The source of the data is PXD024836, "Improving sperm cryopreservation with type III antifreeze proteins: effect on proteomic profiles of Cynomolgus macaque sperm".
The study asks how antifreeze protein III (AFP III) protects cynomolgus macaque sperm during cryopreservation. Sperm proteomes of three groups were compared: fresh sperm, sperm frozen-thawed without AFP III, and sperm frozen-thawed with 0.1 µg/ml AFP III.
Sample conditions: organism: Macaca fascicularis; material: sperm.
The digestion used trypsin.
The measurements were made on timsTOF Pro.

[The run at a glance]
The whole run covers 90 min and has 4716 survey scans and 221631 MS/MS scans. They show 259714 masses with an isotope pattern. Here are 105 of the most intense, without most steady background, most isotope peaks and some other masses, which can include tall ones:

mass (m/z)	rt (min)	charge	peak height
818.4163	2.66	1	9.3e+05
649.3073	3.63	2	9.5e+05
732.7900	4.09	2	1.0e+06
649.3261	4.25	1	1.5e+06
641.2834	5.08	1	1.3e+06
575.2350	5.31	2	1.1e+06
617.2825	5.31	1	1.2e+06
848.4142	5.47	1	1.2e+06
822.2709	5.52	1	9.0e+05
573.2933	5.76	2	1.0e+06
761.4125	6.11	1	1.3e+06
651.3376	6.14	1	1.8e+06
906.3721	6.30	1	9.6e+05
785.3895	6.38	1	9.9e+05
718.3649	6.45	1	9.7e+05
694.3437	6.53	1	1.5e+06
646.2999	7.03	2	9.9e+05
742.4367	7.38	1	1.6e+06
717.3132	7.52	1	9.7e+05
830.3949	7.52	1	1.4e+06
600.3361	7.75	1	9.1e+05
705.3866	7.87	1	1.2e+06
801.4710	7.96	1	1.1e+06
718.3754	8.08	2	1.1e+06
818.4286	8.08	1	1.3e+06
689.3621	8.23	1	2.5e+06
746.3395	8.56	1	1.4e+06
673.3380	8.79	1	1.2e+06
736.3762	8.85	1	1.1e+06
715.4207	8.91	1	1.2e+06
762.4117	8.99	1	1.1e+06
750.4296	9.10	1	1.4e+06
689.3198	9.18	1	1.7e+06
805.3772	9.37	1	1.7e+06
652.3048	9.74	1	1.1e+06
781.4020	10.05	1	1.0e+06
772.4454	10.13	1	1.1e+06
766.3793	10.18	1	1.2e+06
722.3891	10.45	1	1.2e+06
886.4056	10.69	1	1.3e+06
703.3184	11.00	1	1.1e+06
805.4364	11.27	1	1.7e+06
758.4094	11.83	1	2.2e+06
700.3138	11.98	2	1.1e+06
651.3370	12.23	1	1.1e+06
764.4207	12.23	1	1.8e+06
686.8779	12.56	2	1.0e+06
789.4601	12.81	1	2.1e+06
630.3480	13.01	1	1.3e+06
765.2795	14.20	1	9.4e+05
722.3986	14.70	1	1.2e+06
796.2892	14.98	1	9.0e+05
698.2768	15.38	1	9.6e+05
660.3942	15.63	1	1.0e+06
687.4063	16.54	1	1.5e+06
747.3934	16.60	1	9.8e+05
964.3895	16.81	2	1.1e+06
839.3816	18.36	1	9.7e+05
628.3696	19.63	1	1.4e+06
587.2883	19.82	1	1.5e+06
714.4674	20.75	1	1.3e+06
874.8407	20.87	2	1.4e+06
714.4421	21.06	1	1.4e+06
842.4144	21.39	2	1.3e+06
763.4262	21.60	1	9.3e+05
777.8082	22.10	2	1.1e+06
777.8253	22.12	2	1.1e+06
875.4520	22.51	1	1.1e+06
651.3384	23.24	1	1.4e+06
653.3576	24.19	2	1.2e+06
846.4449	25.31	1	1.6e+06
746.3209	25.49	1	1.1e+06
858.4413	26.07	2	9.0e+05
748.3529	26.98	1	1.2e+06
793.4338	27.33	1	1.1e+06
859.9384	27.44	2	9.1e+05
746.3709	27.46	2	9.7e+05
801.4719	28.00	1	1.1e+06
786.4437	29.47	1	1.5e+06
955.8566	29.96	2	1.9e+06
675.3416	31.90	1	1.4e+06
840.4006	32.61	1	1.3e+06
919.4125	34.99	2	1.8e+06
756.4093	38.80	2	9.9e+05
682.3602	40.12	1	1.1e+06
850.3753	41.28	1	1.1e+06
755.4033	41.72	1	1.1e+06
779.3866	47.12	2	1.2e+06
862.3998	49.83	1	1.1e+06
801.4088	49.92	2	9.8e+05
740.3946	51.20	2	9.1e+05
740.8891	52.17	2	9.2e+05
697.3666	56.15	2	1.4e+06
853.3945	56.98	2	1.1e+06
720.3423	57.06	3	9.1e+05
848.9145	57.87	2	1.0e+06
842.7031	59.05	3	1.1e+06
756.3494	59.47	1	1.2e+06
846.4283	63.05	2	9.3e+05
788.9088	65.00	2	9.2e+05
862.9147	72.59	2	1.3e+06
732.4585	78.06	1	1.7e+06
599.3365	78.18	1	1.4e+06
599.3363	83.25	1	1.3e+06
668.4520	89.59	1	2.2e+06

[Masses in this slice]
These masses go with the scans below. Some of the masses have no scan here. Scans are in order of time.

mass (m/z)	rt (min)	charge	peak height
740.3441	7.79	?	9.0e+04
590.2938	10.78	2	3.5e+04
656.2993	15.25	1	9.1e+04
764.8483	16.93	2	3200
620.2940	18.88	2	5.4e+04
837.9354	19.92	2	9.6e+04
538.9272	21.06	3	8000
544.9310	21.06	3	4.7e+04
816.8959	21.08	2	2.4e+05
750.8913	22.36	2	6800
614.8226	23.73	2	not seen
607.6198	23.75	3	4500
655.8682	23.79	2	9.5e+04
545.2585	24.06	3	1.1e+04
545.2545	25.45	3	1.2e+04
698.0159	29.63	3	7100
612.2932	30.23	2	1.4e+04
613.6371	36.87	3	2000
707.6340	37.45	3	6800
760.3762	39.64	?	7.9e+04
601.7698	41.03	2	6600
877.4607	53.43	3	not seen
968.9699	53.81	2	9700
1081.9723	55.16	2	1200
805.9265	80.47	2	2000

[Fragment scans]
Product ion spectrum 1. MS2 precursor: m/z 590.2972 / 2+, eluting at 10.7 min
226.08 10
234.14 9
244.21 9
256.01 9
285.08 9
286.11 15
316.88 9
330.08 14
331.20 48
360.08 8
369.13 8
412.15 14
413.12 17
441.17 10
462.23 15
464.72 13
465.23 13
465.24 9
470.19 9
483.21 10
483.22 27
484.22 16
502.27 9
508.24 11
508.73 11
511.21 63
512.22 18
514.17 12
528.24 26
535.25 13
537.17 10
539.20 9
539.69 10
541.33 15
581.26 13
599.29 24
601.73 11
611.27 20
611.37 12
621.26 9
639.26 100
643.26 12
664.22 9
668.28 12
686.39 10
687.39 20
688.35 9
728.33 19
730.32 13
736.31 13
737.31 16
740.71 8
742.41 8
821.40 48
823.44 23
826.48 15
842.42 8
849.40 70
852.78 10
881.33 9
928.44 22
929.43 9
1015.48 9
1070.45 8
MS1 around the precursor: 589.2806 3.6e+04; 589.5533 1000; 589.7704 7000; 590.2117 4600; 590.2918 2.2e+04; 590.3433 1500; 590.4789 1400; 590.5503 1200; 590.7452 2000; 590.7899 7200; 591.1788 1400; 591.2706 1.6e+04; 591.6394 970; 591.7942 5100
Fragment assignments:
m/z 234.14: y2
m/z 331.20: y3
m/z 541.33: y5
m/z 226.08: b2
m/z 412.15: b4
m/z 511.21: b5
m/z 639.26: b6
m/z 736.31: b7
m/z 849.40: b8
m/z 621.26: b6-18
m/z 928.44: b9-18
m/z 929.43: b9-17
m/z 1015.48: b10-18
m/z 611.27: a6
m/z 821.40: a8
Likeliest peptide: QD[Dehydrated]EGVQPLPSK [35%] or QDE[Dehydrated]GVQPLPSK [30%]

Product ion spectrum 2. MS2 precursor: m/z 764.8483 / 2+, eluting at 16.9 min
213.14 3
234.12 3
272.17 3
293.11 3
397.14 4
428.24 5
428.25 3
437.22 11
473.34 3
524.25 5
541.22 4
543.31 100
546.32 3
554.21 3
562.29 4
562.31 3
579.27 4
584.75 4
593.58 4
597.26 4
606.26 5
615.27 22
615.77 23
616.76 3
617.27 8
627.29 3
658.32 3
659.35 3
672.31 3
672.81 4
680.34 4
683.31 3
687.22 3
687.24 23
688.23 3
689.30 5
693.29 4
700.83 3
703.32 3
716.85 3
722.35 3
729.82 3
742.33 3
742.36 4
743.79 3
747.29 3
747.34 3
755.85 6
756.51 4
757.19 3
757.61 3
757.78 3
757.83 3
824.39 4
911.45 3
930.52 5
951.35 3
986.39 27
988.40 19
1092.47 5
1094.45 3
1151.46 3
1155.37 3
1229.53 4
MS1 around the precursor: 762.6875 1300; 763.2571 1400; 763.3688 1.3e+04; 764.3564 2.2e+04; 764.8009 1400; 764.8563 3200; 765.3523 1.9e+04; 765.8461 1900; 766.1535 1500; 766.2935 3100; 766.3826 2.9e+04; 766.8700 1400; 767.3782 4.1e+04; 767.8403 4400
Fragment assignments: -
Likeliest peptide: no peptide assigned

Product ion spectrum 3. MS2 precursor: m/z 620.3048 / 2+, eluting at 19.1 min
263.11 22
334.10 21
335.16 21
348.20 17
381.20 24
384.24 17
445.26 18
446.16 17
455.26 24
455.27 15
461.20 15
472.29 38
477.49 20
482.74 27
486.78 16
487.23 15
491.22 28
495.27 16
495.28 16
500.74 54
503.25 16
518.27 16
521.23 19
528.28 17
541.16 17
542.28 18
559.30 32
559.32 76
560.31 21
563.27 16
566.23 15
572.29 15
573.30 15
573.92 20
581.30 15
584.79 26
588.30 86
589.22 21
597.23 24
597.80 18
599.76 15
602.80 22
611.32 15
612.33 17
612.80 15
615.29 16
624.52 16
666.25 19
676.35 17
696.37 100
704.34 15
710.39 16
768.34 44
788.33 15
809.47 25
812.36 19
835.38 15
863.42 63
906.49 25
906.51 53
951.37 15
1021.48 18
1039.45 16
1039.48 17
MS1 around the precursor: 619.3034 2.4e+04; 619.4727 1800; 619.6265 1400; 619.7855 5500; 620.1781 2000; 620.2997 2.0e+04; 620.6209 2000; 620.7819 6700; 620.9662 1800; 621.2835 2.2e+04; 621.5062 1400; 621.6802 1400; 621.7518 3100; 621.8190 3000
Fragment assignments:
m/z 472.29: y4
m/z 559.32: y5
m/z 696.37: y6
m/z 809.47: y7
m/z 906.51: y8
m/z 584.79: y10^2
m/z 334.10: b3
m/z 768.34: b7
m/z 455.26: y4-17
m/z 542.28: y5-17
m/z 445.26: y8-17^2
m/z 518.27: y9-18^2
m/z 704.34: b7-64
Likeliest peptide: ADM[Oxidation]PLHSPLSR [99%]

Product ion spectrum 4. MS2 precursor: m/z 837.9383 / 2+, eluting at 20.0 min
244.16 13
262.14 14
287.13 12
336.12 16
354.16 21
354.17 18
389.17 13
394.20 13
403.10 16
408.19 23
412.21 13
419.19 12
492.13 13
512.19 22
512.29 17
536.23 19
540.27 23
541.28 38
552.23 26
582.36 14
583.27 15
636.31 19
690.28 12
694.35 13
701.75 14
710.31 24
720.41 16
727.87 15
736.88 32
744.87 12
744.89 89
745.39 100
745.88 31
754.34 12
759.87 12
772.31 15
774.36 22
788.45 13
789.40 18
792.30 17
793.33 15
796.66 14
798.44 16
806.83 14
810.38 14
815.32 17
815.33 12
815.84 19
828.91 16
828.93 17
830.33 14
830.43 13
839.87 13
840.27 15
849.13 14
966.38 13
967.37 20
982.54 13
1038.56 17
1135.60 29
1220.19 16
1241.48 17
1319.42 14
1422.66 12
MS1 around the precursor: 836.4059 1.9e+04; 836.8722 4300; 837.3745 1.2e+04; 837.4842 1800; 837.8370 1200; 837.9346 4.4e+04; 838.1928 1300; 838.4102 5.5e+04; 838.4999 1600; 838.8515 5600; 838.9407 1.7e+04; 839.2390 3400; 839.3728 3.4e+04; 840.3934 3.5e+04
Fragment assignments:
m/z 244.16: y2
m/z 582.36: y5
m/z 1038.56: y11
m/z 1135.60: y12
m/z 744.89: y15^2
m/z 412.21: b4
m/z 540.27: b5
m/z 694.35: b7
m/z 828.93: precursor-18^2
m/z 745.39: y15^2 13C
Likeliest peptide: VSPQQPGPSGSAPQLPK [90%]

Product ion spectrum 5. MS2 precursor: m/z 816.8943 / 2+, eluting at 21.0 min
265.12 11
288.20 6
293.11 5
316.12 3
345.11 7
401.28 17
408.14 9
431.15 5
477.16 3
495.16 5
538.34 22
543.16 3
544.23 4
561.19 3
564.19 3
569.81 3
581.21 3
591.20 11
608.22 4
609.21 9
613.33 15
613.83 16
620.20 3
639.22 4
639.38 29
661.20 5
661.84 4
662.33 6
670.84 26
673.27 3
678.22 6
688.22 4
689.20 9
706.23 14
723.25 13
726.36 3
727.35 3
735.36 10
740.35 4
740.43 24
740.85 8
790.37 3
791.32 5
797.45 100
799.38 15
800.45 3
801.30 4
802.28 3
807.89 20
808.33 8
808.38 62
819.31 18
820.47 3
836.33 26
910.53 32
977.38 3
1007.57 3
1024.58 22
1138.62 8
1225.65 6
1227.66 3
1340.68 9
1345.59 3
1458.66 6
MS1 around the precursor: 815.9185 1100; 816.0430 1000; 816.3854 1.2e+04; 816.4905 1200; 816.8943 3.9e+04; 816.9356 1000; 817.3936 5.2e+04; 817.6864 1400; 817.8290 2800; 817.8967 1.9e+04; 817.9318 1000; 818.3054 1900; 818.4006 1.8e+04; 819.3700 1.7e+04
Fragment assignments:
m/z 288.20: y2
m/z 401.28: y3
m/z 538.34: y4
m/z 639.38: y5
m/z 740.43: y6
m/z 797.45: y7
m/z 910.53: y8
m/z 1024.58: y9
m/z 1138.62: y10
m/z 569.81: y10^2
m/z 1225.65: y11
m/z 613.33: y11^2
m/z 1340.68: y12
m/z 670.84: y12^2
m/z 735.36: y13^2
m/z 293.11: b2
m/z 408.14: b3
m/z 495.16: b4
m/z 609.21: b5
m/z 723.25: b6
m/z 836.33: b7
m/z 1345.59: b12
m/z 1458.66: b13
m/z 661.84: y12-18^2
m/z 662.33: y12-17^2
m/z 726.36: y13-18^2
m/z 477.16: b4-18
m/z 591.20: b5-18
m/z 706.23: b6-17
m/z 819.31: b7-17
m/z 977.38: b9-17
m/z 265.12: a2
m/z 581.21: a5
m/z 808.33: a7
m/z 807.89: precursor-18^2
m/z 808.38: precursor-17^2
m/z 316.12: internal-SNN
m/z 431.15: internal-DSNN
m/z 613.83: y11^2 13C
Likeliest peptide: YEDSNNLGTTHLLR [99%]

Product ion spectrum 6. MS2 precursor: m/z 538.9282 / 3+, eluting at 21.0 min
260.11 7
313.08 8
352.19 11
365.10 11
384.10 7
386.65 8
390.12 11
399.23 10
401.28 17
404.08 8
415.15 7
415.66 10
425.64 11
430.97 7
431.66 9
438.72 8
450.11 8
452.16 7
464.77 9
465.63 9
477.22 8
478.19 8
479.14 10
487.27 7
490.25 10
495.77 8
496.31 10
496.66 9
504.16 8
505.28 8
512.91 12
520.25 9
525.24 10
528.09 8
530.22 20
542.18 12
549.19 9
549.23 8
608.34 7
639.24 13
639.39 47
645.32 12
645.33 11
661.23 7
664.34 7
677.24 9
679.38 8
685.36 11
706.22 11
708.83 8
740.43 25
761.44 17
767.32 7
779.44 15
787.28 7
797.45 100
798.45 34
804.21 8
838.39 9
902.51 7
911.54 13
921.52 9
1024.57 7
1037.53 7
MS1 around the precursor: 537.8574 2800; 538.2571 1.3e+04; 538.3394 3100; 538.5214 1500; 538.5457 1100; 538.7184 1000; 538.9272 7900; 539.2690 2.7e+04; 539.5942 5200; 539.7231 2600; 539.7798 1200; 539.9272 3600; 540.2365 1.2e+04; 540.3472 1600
Fragment assignments:
m/z 401.28: y3
m/z 639.39: y5
m/z 740.43: y6
m/z 797.45: y7
m/z 399.23: y7^2
m/z 1024.57: y9
m/z 390.12: b3
m/z 779.44: y7-18
m/z 352.19: internal-THL
Likeliest peptide: YED[Dehydrated]SNNLGTTHLLR [15%] or YE[Dehydrated]DSNNLGTTHLLR [15%] or YEDS[Dehydrated]NNLGTTHLLR [10%]

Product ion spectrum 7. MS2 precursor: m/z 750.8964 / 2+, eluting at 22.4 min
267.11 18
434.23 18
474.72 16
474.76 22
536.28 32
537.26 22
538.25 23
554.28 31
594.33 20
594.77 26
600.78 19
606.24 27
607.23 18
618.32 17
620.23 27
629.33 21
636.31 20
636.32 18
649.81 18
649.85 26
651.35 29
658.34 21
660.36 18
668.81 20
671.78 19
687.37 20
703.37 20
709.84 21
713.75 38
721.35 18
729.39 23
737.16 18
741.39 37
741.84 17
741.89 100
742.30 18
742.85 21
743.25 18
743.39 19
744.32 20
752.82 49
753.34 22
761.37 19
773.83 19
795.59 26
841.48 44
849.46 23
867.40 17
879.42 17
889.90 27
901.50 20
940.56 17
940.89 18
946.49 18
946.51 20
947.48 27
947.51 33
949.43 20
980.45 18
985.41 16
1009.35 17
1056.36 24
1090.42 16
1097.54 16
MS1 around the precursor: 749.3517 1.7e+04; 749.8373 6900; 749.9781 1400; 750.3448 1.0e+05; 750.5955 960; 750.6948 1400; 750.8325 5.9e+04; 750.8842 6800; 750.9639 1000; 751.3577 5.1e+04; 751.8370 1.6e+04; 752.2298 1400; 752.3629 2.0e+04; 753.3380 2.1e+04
Fragment assignments:
m/z 594.33: y5
m/z 849.46: y8
m/z 946.51: y9
m/z 651.35: b6
m/z 629.33: y12-17^2
m/z 536.28: b5-18
m/z 537.26: b5-17
m/z 741.39: precursor-18^2
m/z 741.89: precursor-17^2
m/z 947.51: y9 13C
Likeliest peptide: QPSLQPPASPQPPR with an M+1 precursor [35%]

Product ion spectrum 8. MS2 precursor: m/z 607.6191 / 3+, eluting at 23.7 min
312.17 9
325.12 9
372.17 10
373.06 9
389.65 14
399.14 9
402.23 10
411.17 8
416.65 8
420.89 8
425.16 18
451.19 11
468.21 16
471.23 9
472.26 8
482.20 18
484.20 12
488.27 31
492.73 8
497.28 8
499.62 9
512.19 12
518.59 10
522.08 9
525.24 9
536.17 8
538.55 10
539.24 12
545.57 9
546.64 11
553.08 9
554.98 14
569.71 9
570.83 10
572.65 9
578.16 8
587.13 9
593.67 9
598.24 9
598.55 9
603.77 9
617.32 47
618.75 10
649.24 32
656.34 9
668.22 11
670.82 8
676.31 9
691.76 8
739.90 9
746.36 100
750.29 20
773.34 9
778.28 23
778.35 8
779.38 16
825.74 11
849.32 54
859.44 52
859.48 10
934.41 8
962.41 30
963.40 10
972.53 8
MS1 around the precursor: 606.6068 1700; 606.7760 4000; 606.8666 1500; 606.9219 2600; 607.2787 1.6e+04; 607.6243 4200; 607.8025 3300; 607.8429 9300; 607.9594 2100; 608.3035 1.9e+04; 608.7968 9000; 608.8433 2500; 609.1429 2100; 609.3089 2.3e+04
Fragment assignments:
m/z 617.32: y5
m/z 746.36: y6
m/z 859.44: y7
m/z 972.53: y8
m/z 512.19: b4
m/z 649.24: b5
m/z 778.28: b6
m/z 389.65: b6^2
m/z 849.32: b7
m/z 425.16: b7^2
m/z 962.41: b8
m/z 779.38: y13-17^2
m/z 416.65: b7-17^2
m/z 750.29: a6
m/z 934.41: a8
m/z 372.17: internal-IEE
Likeliest peptide: DMQHHEAIIEEAEIR [99%]

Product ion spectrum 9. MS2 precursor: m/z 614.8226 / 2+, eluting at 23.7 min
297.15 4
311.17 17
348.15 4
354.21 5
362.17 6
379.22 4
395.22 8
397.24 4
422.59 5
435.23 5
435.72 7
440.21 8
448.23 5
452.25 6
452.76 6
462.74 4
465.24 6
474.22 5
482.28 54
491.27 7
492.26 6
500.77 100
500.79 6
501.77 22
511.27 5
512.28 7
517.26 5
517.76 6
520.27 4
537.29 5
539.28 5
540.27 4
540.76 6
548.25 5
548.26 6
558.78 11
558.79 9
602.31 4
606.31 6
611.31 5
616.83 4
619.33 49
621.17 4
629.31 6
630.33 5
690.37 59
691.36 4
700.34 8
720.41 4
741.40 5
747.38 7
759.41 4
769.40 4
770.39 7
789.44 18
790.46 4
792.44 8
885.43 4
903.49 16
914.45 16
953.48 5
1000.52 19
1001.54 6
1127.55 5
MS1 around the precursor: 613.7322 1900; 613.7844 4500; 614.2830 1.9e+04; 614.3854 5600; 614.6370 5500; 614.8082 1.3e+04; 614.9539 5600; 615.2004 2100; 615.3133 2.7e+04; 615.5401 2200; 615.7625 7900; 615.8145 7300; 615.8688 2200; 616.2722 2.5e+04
Fragment assignments:
m/z 482.28: y4
m/z 619.33: y5
m/z 690.37: y6
m/z 789.44: y7
m/z 395.22: y7^2
m/z 903.49: y8
m/z 452.25: y8^2
m/z 1000.52: y9
m/z 500.77: y9^2
m/z 440.21: b4
m/z 539.28: b5
m/z 747.38: b7
m/z 465.24: y4-17
m/z 602.31: y5-17
m/z 492.26: y9-17^2
m/z 606.31: precursor-17^2
m/z 311.17: internal-PNV
Likeliest peptide: LDPNVAHHLGR [99%]

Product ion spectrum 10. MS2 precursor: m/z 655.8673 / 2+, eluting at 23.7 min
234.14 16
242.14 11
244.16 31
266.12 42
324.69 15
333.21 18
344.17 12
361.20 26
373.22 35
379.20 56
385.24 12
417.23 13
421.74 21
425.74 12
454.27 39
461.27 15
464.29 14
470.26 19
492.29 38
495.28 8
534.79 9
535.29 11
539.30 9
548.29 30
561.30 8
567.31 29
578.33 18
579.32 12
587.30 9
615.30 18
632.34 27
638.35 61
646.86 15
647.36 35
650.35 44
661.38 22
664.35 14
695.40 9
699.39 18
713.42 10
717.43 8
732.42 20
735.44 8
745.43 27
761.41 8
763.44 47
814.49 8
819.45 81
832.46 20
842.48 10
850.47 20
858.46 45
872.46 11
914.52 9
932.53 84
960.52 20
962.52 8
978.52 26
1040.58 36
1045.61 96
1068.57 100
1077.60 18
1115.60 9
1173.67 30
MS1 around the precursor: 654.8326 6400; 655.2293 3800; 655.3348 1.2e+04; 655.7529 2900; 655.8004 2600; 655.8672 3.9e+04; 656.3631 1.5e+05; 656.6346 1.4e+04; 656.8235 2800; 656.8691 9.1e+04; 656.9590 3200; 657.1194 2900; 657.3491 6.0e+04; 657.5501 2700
Fragment assignments:
m/z 234.14: y2
m/z 333.21: y3
m/z 461.27: y4
m/z 548.29: y5
m/z 661.38: y6
m/z 732.42: y7
m/z 819.45: y8
m/z 932.53: y9
m/z 1045.61: y10
m/z 1173.67: y11
m/z 266.12: b2
m/z 379.20: b3
m/z 492.29: b4
m/z 579.32: b5
m/z 650.35: b6
m/z 763.44: b7
m/z 850.47: b8
m/z 425.74: b8^2
m/z 978.52: b9
m/z 1077.60: b10
m/z 539.30: b10^2
m/z 914.52: y9-18
m/z 578.33: y11-18^2
m/z 361.20: b3-18
m/z 561.30: b5-18
m/z 632.34: b6-18
m/z 745.43: b7-18
m/z 373.22: b7-18^2
m/z 832.46: b8-18
m/z 960.52: b9-18
m/z 464.29: a4
m/z 735.44: a7
m/z 646.86: precursor-18^2
m/z 385.24: internal-ILSA
Likeliest peptide: HQILSALSQVSK [99%]

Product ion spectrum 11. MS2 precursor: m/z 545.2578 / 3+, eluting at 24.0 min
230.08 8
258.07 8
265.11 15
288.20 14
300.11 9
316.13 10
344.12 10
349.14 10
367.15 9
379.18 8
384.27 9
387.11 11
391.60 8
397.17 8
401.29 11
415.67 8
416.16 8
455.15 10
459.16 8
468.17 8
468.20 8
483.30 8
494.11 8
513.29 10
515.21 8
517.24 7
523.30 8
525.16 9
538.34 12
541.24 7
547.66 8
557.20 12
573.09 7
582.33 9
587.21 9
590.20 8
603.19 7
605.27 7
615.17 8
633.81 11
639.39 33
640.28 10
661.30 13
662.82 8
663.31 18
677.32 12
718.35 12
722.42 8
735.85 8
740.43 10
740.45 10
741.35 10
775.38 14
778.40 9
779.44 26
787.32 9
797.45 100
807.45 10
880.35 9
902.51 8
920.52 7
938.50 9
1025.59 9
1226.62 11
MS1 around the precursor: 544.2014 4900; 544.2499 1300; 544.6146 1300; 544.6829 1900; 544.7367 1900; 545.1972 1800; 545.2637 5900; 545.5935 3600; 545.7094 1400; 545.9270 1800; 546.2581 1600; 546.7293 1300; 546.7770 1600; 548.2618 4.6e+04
Against scan 5, the neutral mass is about 0.98 Da heavier. Recurring here: scan 5's y2, y3, y4, y5, y6 and y7. Shifted by that mass, divided by the ion's charge: that scan's y11 to 1226.62, y13^2 to 735.85.
Fragment assignments:
m/z 288.20: y2
m/z 401.29: y3
m/z 538.34: y4
m/z 639.39: y5
m/z 740.45: y6
m/z 797.45: y7
m/z 1025.59: y9
m/z 513.29: y9^2
m/z 1226.62: y11
m/z 735.85: y13^2
m/z 722.42: y6-18
m/z 779.44: y7-18
m/z 662.82: y12-17^2
m/z 265.11: a2
Likeliest peptide: YEDSNN[Deamidated]LGTTHLLR [65%] or YEDSN[Deamidated]NLGTTHLLR [30%]

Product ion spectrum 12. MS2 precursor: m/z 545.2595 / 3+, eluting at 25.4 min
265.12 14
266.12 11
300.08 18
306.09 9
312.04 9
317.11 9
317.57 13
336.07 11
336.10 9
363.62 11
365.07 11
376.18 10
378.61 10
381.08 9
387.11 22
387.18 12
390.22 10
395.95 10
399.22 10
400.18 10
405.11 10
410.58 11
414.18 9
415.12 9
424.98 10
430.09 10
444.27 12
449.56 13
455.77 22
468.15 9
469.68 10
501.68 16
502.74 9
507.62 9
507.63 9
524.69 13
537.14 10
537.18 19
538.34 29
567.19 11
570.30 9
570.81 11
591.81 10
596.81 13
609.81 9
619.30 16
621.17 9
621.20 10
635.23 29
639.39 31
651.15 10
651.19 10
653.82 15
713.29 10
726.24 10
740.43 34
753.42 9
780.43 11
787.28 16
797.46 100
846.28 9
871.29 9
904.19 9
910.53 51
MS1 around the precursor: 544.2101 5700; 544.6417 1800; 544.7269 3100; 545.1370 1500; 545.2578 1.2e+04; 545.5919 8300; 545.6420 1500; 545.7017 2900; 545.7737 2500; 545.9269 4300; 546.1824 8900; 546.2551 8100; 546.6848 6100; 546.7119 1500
Compared with scan 5, the neutral mass is about 0.98 Da heavier. Shared peaks include that scan's y4, y5, y6, y7 and y8. Moved by the same mass, divided by the ion's charge: that scan's y10^2 to 570.30.
Fragment assignments:
m/z 538.34: y4
m/z 639.39: y5
m/z 740.43: y6
m/z 797.46: y7
m/z 910.53: y8
m/z 455.77: y8^2
m/z 570.30: y10^2
m/z 780.43: y7-17
m/z 390.22: y7-18^2
m/z 387.18: internal-N[Deamidated]LGT
m/z 400.18: internal-NN[Deamidated]LG
m/z 570.81: y10^2 13C
Likeliest peptide: YEDSNN[Deamidated]LGTTHLLR [65%] or YEDSN[Deamidated]NLGTTHLLR [25%]

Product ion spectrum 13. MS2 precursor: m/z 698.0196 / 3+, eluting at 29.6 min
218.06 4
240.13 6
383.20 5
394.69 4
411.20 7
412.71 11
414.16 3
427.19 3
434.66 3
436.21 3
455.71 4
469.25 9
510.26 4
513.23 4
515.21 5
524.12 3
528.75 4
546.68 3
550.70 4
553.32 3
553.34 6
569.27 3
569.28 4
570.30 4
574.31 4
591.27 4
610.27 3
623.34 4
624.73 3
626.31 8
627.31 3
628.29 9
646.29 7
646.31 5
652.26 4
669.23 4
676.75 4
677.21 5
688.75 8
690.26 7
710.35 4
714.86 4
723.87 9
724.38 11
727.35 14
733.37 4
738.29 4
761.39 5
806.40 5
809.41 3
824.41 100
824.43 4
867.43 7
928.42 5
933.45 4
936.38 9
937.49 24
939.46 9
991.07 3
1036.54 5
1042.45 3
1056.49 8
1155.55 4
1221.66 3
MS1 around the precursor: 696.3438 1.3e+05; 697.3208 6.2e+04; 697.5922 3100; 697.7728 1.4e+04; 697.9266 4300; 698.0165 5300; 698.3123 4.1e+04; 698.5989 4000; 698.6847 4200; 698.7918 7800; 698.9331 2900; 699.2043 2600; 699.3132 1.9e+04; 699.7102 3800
Fragment assignments:
m/z 569.28: y4
m/z 626.31: y5
m/z 727.35: y6
m/z 824.41: y7
m/z 412.71: y7^2
m/z 937.49: y8
m/z 469.25: y8^2
m/z 1036.54: y9
m/z 1221.66: y11
m/z 723.87: y13^2
m/z 867.43: y16^2
m/z 939.46: y18^2
m/z 646.31: b7
m/z 928.42: b10
m/z 1056.49: b11
m/z 1155.55: b12
m/z 806.40: y7-18
m/z 510.26: y9-17^2
m/z 574.31: y10-17^2
m/z 714.86: y13-18^2
m/z 628.29: b7-18
m/z 724.38: y13^2 13C
Likeliest peptide: LTGSTGEPQGQVLPTGAWHR [99%]

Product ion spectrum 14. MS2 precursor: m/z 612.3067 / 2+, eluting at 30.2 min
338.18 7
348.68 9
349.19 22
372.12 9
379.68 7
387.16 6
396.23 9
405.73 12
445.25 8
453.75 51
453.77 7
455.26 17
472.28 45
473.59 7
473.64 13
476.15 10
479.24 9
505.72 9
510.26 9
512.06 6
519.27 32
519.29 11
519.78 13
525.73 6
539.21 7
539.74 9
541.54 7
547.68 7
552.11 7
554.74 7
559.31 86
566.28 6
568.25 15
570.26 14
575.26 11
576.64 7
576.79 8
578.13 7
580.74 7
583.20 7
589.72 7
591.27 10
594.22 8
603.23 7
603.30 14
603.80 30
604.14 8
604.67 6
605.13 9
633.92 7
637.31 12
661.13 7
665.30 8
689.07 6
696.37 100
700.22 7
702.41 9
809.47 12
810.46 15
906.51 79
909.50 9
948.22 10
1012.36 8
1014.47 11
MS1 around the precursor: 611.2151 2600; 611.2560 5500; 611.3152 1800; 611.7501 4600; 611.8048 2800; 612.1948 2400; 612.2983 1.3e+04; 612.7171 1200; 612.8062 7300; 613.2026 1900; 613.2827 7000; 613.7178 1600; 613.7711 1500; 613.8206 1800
Against scan 3, the neutral mass is about 16.00 Da lighter. Recurring here: that scan's y4, y5, y6 and y8. Shifted by that mass, divided by the ion's charge: that scan's y10^2 to 576.79.
Fragment assignments:
m/z 472.28: y4
m/z 559.31: y5
m/z 696.37: y6
m/z 906.51: y8
m/z 453.75: y8^2
m/z 576.79: y10^2
m/z 665.30: b6
m/z 455.26: y4-17
m/z 396.23: y7-18^2
m/z 637.31: a6
m/z 603.30: precursor-18^2
m/z 603.80: precursor-17^2
m/z 479.24: internal-MPLH
Likeliest peptide: ADMPLHSPLSR [99%]

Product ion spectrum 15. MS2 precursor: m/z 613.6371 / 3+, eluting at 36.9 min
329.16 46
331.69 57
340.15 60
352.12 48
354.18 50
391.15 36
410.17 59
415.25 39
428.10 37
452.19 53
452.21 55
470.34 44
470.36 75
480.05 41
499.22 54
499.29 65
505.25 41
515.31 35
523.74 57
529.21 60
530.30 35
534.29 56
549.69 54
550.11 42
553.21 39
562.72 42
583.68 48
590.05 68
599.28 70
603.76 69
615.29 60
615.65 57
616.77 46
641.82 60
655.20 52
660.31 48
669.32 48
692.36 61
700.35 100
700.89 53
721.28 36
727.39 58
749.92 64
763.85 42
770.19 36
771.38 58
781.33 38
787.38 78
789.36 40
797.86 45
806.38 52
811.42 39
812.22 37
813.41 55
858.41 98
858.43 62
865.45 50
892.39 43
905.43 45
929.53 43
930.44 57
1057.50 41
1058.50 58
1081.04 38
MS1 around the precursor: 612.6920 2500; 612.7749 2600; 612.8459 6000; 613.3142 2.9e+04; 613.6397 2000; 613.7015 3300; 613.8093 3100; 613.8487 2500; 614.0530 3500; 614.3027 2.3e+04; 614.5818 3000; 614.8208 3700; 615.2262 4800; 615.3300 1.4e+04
Fragment assignments:
m/z 700.35: y6
m/z 787.38: y7
m/z 858.43: y8
m/z 1057.50: y10
m/z 641.82: y12^2
m/z 797.86: y15-18^2
Likeliest peptide: LLSENPQQAASSFGPHR [75%]

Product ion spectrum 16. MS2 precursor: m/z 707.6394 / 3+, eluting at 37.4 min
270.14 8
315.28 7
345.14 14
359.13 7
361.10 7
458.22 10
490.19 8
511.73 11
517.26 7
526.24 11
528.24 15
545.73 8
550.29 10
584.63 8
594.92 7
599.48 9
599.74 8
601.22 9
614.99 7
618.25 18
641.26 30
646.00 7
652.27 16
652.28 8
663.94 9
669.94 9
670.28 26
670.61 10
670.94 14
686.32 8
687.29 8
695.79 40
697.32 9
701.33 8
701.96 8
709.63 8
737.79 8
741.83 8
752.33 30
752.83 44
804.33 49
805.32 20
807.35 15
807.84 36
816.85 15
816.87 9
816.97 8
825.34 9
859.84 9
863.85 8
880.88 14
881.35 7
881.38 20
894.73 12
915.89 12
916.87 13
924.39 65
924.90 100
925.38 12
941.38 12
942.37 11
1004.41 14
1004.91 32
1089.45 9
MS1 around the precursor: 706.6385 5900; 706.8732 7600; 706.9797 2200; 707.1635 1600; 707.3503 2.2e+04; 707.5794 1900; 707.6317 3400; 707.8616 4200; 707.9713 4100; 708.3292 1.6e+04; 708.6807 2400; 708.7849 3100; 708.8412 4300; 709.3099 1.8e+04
Fragment assignments:
m/z 526.24: y4
m/z 641.26: y5
m/z 804.33: y6
m/z 941.38: y7
m/z 652.28: y10^2
m/z 695.79: y11^2
m/z 752.33: y12^2
m/z 880.88: y14^2
m/z 924.39: y15^2
m/z 1004.41: y16^2
m/z 669.94: y16^3
m/z 490.19: b4
m/z 618.25: b5
m/z 599.74: y9-18^2
m/z 687.29: y11-17^2
m/z 807.35: y13-18^2
m/z 807.84: y13-17^2
m/z 915.89: y15-17^2
m/z 601.22: b5-17
m/z 701.96: precursor-17^3
m/z 345.14: internal-SEQ
m/z 458.22: internal-SEQL
m/z 752.83: y12^2 13C
m/z 881.38: y14^2 13C
m/z 924.90: y15^2 13C
m/z 1004.91: y16^2 13C
Likeliest peptide: LC[Carbamidomethyl]SEQLSSQFHYDYGMR [99%]

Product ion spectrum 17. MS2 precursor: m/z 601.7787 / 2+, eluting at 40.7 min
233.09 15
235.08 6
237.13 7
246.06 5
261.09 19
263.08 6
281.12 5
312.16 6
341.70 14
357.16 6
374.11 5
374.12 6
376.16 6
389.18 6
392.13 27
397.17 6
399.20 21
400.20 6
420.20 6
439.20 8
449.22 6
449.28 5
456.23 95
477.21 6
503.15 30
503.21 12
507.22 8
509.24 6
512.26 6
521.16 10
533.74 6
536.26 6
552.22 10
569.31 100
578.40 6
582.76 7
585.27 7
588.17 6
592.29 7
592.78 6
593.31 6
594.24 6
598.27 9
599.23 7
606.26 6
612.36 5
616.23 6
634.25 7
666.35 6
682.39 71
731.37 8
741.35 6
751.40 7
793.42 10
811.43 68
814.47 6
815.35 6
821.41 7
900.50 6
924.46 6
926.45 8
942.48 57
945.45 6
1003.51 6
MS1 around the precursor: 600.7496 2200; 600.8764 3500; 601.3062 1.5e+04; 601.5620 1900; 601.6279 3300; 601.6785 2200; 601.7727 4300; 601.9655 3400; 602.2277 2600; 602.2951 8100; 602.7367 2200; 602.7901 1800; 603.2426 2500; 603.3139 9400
Fragment assignments:
m/z 399.20: y3
m/z 456.23: y4
m/z 569.31: y5
m/z 682.39: y6
m/z 341.70: y6^2
m/z 811.43: y7
m/z 942.48: y8
m/z 261.09: b2
m/z 392.13: b3
m/z 521.16: b4
m/z 634.25: b5
m/z 439.20: y4-17
m/z 793.42: y7-18
m/z 924.46: y8-18
m/z 374.12: b3-18
m/z 503.15: b4-18
m/z 616.23: b5-18
m/z 233.09: a2
m/z 592.78: precursor-18^2
Likeliest peptide: EMMELLGSHR [99%]

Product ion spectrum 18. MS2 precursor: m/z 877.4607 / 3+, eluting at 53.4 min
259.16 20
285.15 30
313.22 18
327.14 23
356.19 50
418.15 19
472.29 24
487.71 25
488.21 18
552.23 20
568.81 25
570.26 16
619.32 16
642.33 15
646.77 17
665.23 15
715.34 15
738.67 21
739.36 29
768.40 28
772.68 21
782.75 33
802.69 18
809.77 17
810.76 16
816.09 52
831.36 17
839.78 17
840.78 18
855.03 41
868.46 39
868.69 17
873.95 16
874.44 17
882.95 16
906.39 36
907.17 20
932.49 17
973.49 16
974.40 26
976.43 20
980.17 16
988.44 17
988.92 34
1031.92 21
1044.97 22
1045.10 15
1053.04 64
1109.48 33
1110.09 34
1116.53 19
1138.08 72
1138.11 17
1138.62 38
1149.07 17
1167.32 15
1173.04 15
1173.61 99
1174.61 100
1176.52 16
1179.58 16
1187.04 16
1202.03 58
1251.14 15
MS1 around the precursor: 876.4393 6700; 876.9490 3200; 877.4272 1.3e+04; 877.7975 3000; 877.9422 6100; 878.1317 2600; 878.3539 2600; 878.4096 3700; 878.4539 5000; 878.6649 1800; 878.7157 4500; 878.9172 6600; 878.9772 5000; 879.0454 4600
Fragment assignments:
m/z 568.81: y10^2
m/z 619.32: y11^2
m/z 1053.04: y19^2
m/z 1138.11: y21^2
m/z 1173.61: y22^2
m/z 782.75: y22^3
m/z 285.15: b3
m/z 356.19: b4
m/z 768.40: b8
m/z 873.95: y16-17^2
m/z 1149.07: b22-17^2
Likeliest peptide: NAVAGLNQVNNQGLTPLHLAC[Carbamidomethyl]QLGK [60%]

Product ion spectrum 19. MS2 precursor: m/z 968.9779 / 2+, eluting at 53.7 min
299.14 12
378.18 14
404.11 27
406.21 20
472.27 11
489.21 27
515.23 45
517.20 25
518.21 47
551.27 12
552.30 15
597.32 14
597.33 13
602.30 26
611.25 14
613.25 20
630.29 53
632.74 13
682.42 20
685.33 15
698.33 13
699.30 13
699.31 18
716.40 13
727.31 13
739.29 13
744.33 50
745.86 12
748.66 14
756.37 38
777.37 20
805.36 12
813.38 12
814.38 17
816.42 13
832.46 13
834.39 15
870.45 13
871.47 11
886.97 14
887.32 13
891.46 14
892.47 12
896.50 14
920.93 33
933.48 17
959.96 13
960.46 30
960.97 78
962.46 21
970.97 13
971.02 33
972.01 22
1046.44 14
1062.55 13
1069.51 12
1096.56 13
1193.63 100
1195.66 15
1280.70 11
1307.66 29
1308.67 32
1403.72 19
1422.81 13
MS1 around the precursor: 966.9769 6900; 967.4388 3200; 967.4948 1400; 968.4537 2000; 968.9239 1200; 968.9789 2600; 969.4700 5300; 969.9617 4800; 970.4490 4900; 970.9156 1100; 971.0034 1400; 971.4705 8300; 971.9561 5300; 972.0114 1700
Fragment assignments:
m/z 378.18: y3
m/z 515.23: y4
m/z 685.33: y6
m/z 756.37: y7
m/z 1096.56: y10
m/z 1193.63: y11
m/z 597.33: y11^2
m/z 1307.66: y12
m/z 404.11: b3
m/z 517.20: b4
m/z 630.29: b5
m/z 744.33: b6
m/z 1403.72: y13-17
m/z 816.42: y15-17^2
m/z 613.25: b5-17
m/z 727.31: b6-17
m/z 489.21: a4
m/z 959.96: precursor-18^2
m/z 960.46: precursor-17^2
m/z 1308.67: y12 13C
Likeliest peptide: C[Carbamidomethyl]QDLLNPNLLAGIHC[Carbamidomethyl]AK [90%]

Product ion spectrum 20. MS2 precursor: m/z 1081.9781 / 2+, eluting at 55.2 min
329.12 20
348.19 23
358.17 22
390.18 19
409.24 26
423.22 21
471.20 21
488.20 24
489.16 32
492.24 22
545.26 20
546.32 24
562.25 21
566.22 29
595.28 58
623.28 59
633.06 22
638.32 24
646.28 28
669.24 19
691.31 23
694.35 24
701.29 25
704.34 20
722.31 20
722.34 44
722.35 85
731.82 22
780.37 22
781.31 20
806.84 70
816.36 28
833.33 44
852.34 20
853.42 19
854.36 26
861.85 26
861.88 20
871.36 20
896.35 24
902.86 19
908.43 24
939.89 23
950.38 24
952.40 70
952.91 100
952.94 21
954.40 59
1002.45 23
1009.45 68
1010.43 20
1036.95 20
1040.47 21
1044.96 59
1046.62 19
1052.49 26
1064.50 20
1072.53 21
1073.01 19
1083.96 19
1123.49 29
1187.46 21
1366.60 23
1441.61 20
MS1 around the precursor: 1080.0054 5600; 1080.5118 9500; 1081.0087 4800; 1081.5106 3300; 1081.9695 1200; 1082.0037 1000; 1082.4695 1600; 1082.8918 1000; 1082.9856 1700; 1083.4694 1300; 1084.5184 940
Fragment assignments:
m/z 423.22: y4
m/z 638.32: y6
m/z 1040.47: y9
m/z 1441.61: y13
m/z 623.28: b5
m/z 722.35: b6
m/z 908.43: b8
m/z 1123.49: b10
m/z 1366.60: y12-18
m/z 704.34: b6-18
Likeliest peptide: IVC[Carbamidomethyl]SYVGENTLC[Carbamidomethyl]ESQYLAG [85%]

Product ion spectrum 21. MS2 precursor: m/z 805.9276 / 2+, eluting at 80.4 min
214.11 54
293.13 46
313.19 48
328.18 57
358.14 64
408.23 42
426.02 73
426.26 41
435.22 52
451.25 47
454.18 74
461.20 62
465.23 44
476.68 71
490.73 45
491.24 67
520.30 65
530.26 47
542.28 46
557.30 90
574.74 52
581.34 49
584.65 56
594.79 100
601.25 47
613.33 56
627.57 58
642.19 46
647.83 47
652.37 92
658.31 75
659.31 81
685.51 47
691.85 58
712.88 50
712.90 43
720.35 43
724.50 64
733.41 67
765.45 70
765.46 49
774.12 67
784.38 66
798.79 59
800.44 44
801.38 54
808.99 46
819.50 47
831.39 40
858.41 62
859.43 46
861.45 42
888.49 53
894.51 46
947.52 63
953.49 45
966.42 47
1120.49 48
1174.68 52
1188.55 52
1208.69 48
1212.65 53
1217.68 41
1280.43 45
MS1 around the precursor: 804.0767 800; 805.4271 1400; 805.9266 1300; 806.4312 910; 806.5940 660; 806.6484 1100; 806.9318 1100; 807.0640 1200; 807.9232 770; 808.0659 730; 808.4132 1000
Fragment assignments:
m/z 581.34: y5
m/z 652.37: y6
m/z 765.46: y7
Likeliest peptide: TSPDAFVQIALQLAH [60%]

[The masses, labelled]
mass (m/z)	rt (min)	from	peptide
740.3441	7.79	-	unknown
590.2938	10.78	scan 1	QD[Dehydrated]EGVQPLPSK (only a guess)
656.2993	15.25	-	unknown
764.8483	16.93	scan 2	unknown
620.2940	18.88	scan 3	ADM[Oxidation]PLHSPLSR
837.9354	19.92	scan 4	VSPQQPGPSGSAPQLPK
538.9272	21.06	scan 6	YED[Dehydrated]SNNLGTTHLLR (only a guess)
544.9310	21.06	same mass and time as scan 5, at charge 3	YEDSNNLGTTHLLR
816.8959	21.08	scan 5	YEDSNNLGTTHLLR
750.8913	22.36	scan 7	QPSLQPPASPQPPR with an M+1 precursor (only a guess)
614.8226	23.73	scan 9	LDPNVAHHLGR
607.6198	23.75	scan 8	DMQHHEAIIEEAEIR
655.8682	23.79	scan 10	HQILSALSQVSK
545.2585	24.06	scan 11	YEDSNN[Deamidated]LGTTHLLR (site uncertain)
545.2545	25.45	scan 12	YEDSNN[Deamidated]LGTTHLLR (site uncertain)
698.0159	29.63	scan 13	LTGSTGEPQGQVLPTGAWHR
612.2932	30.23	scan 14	ADMPLHSPLSR
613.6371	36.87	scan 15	LLSENPQQAASSFGPHR (uncertain)
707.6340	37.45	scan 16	LC[Carbamidomethyl]SEQLSSQFHYDYGMR
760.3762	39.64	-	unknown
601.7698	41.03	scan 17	EMMELLGSHR
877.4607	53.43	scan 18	NAVAGLNQVNNQGLTPLHLAC[Carbamidomethyl]QLGK (uncertain)
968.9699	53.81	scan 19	C[Carbamidomethyl]QDLLNPNLLAGIHC[Carbamidomethyl]AK
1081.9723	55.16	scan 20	IVC[Carbamidomethyl]SYVGENTLC[Carbamidomethyl]ESQYLAG
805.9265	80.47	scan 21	TSPDAFVQIALQLAH (uncertain)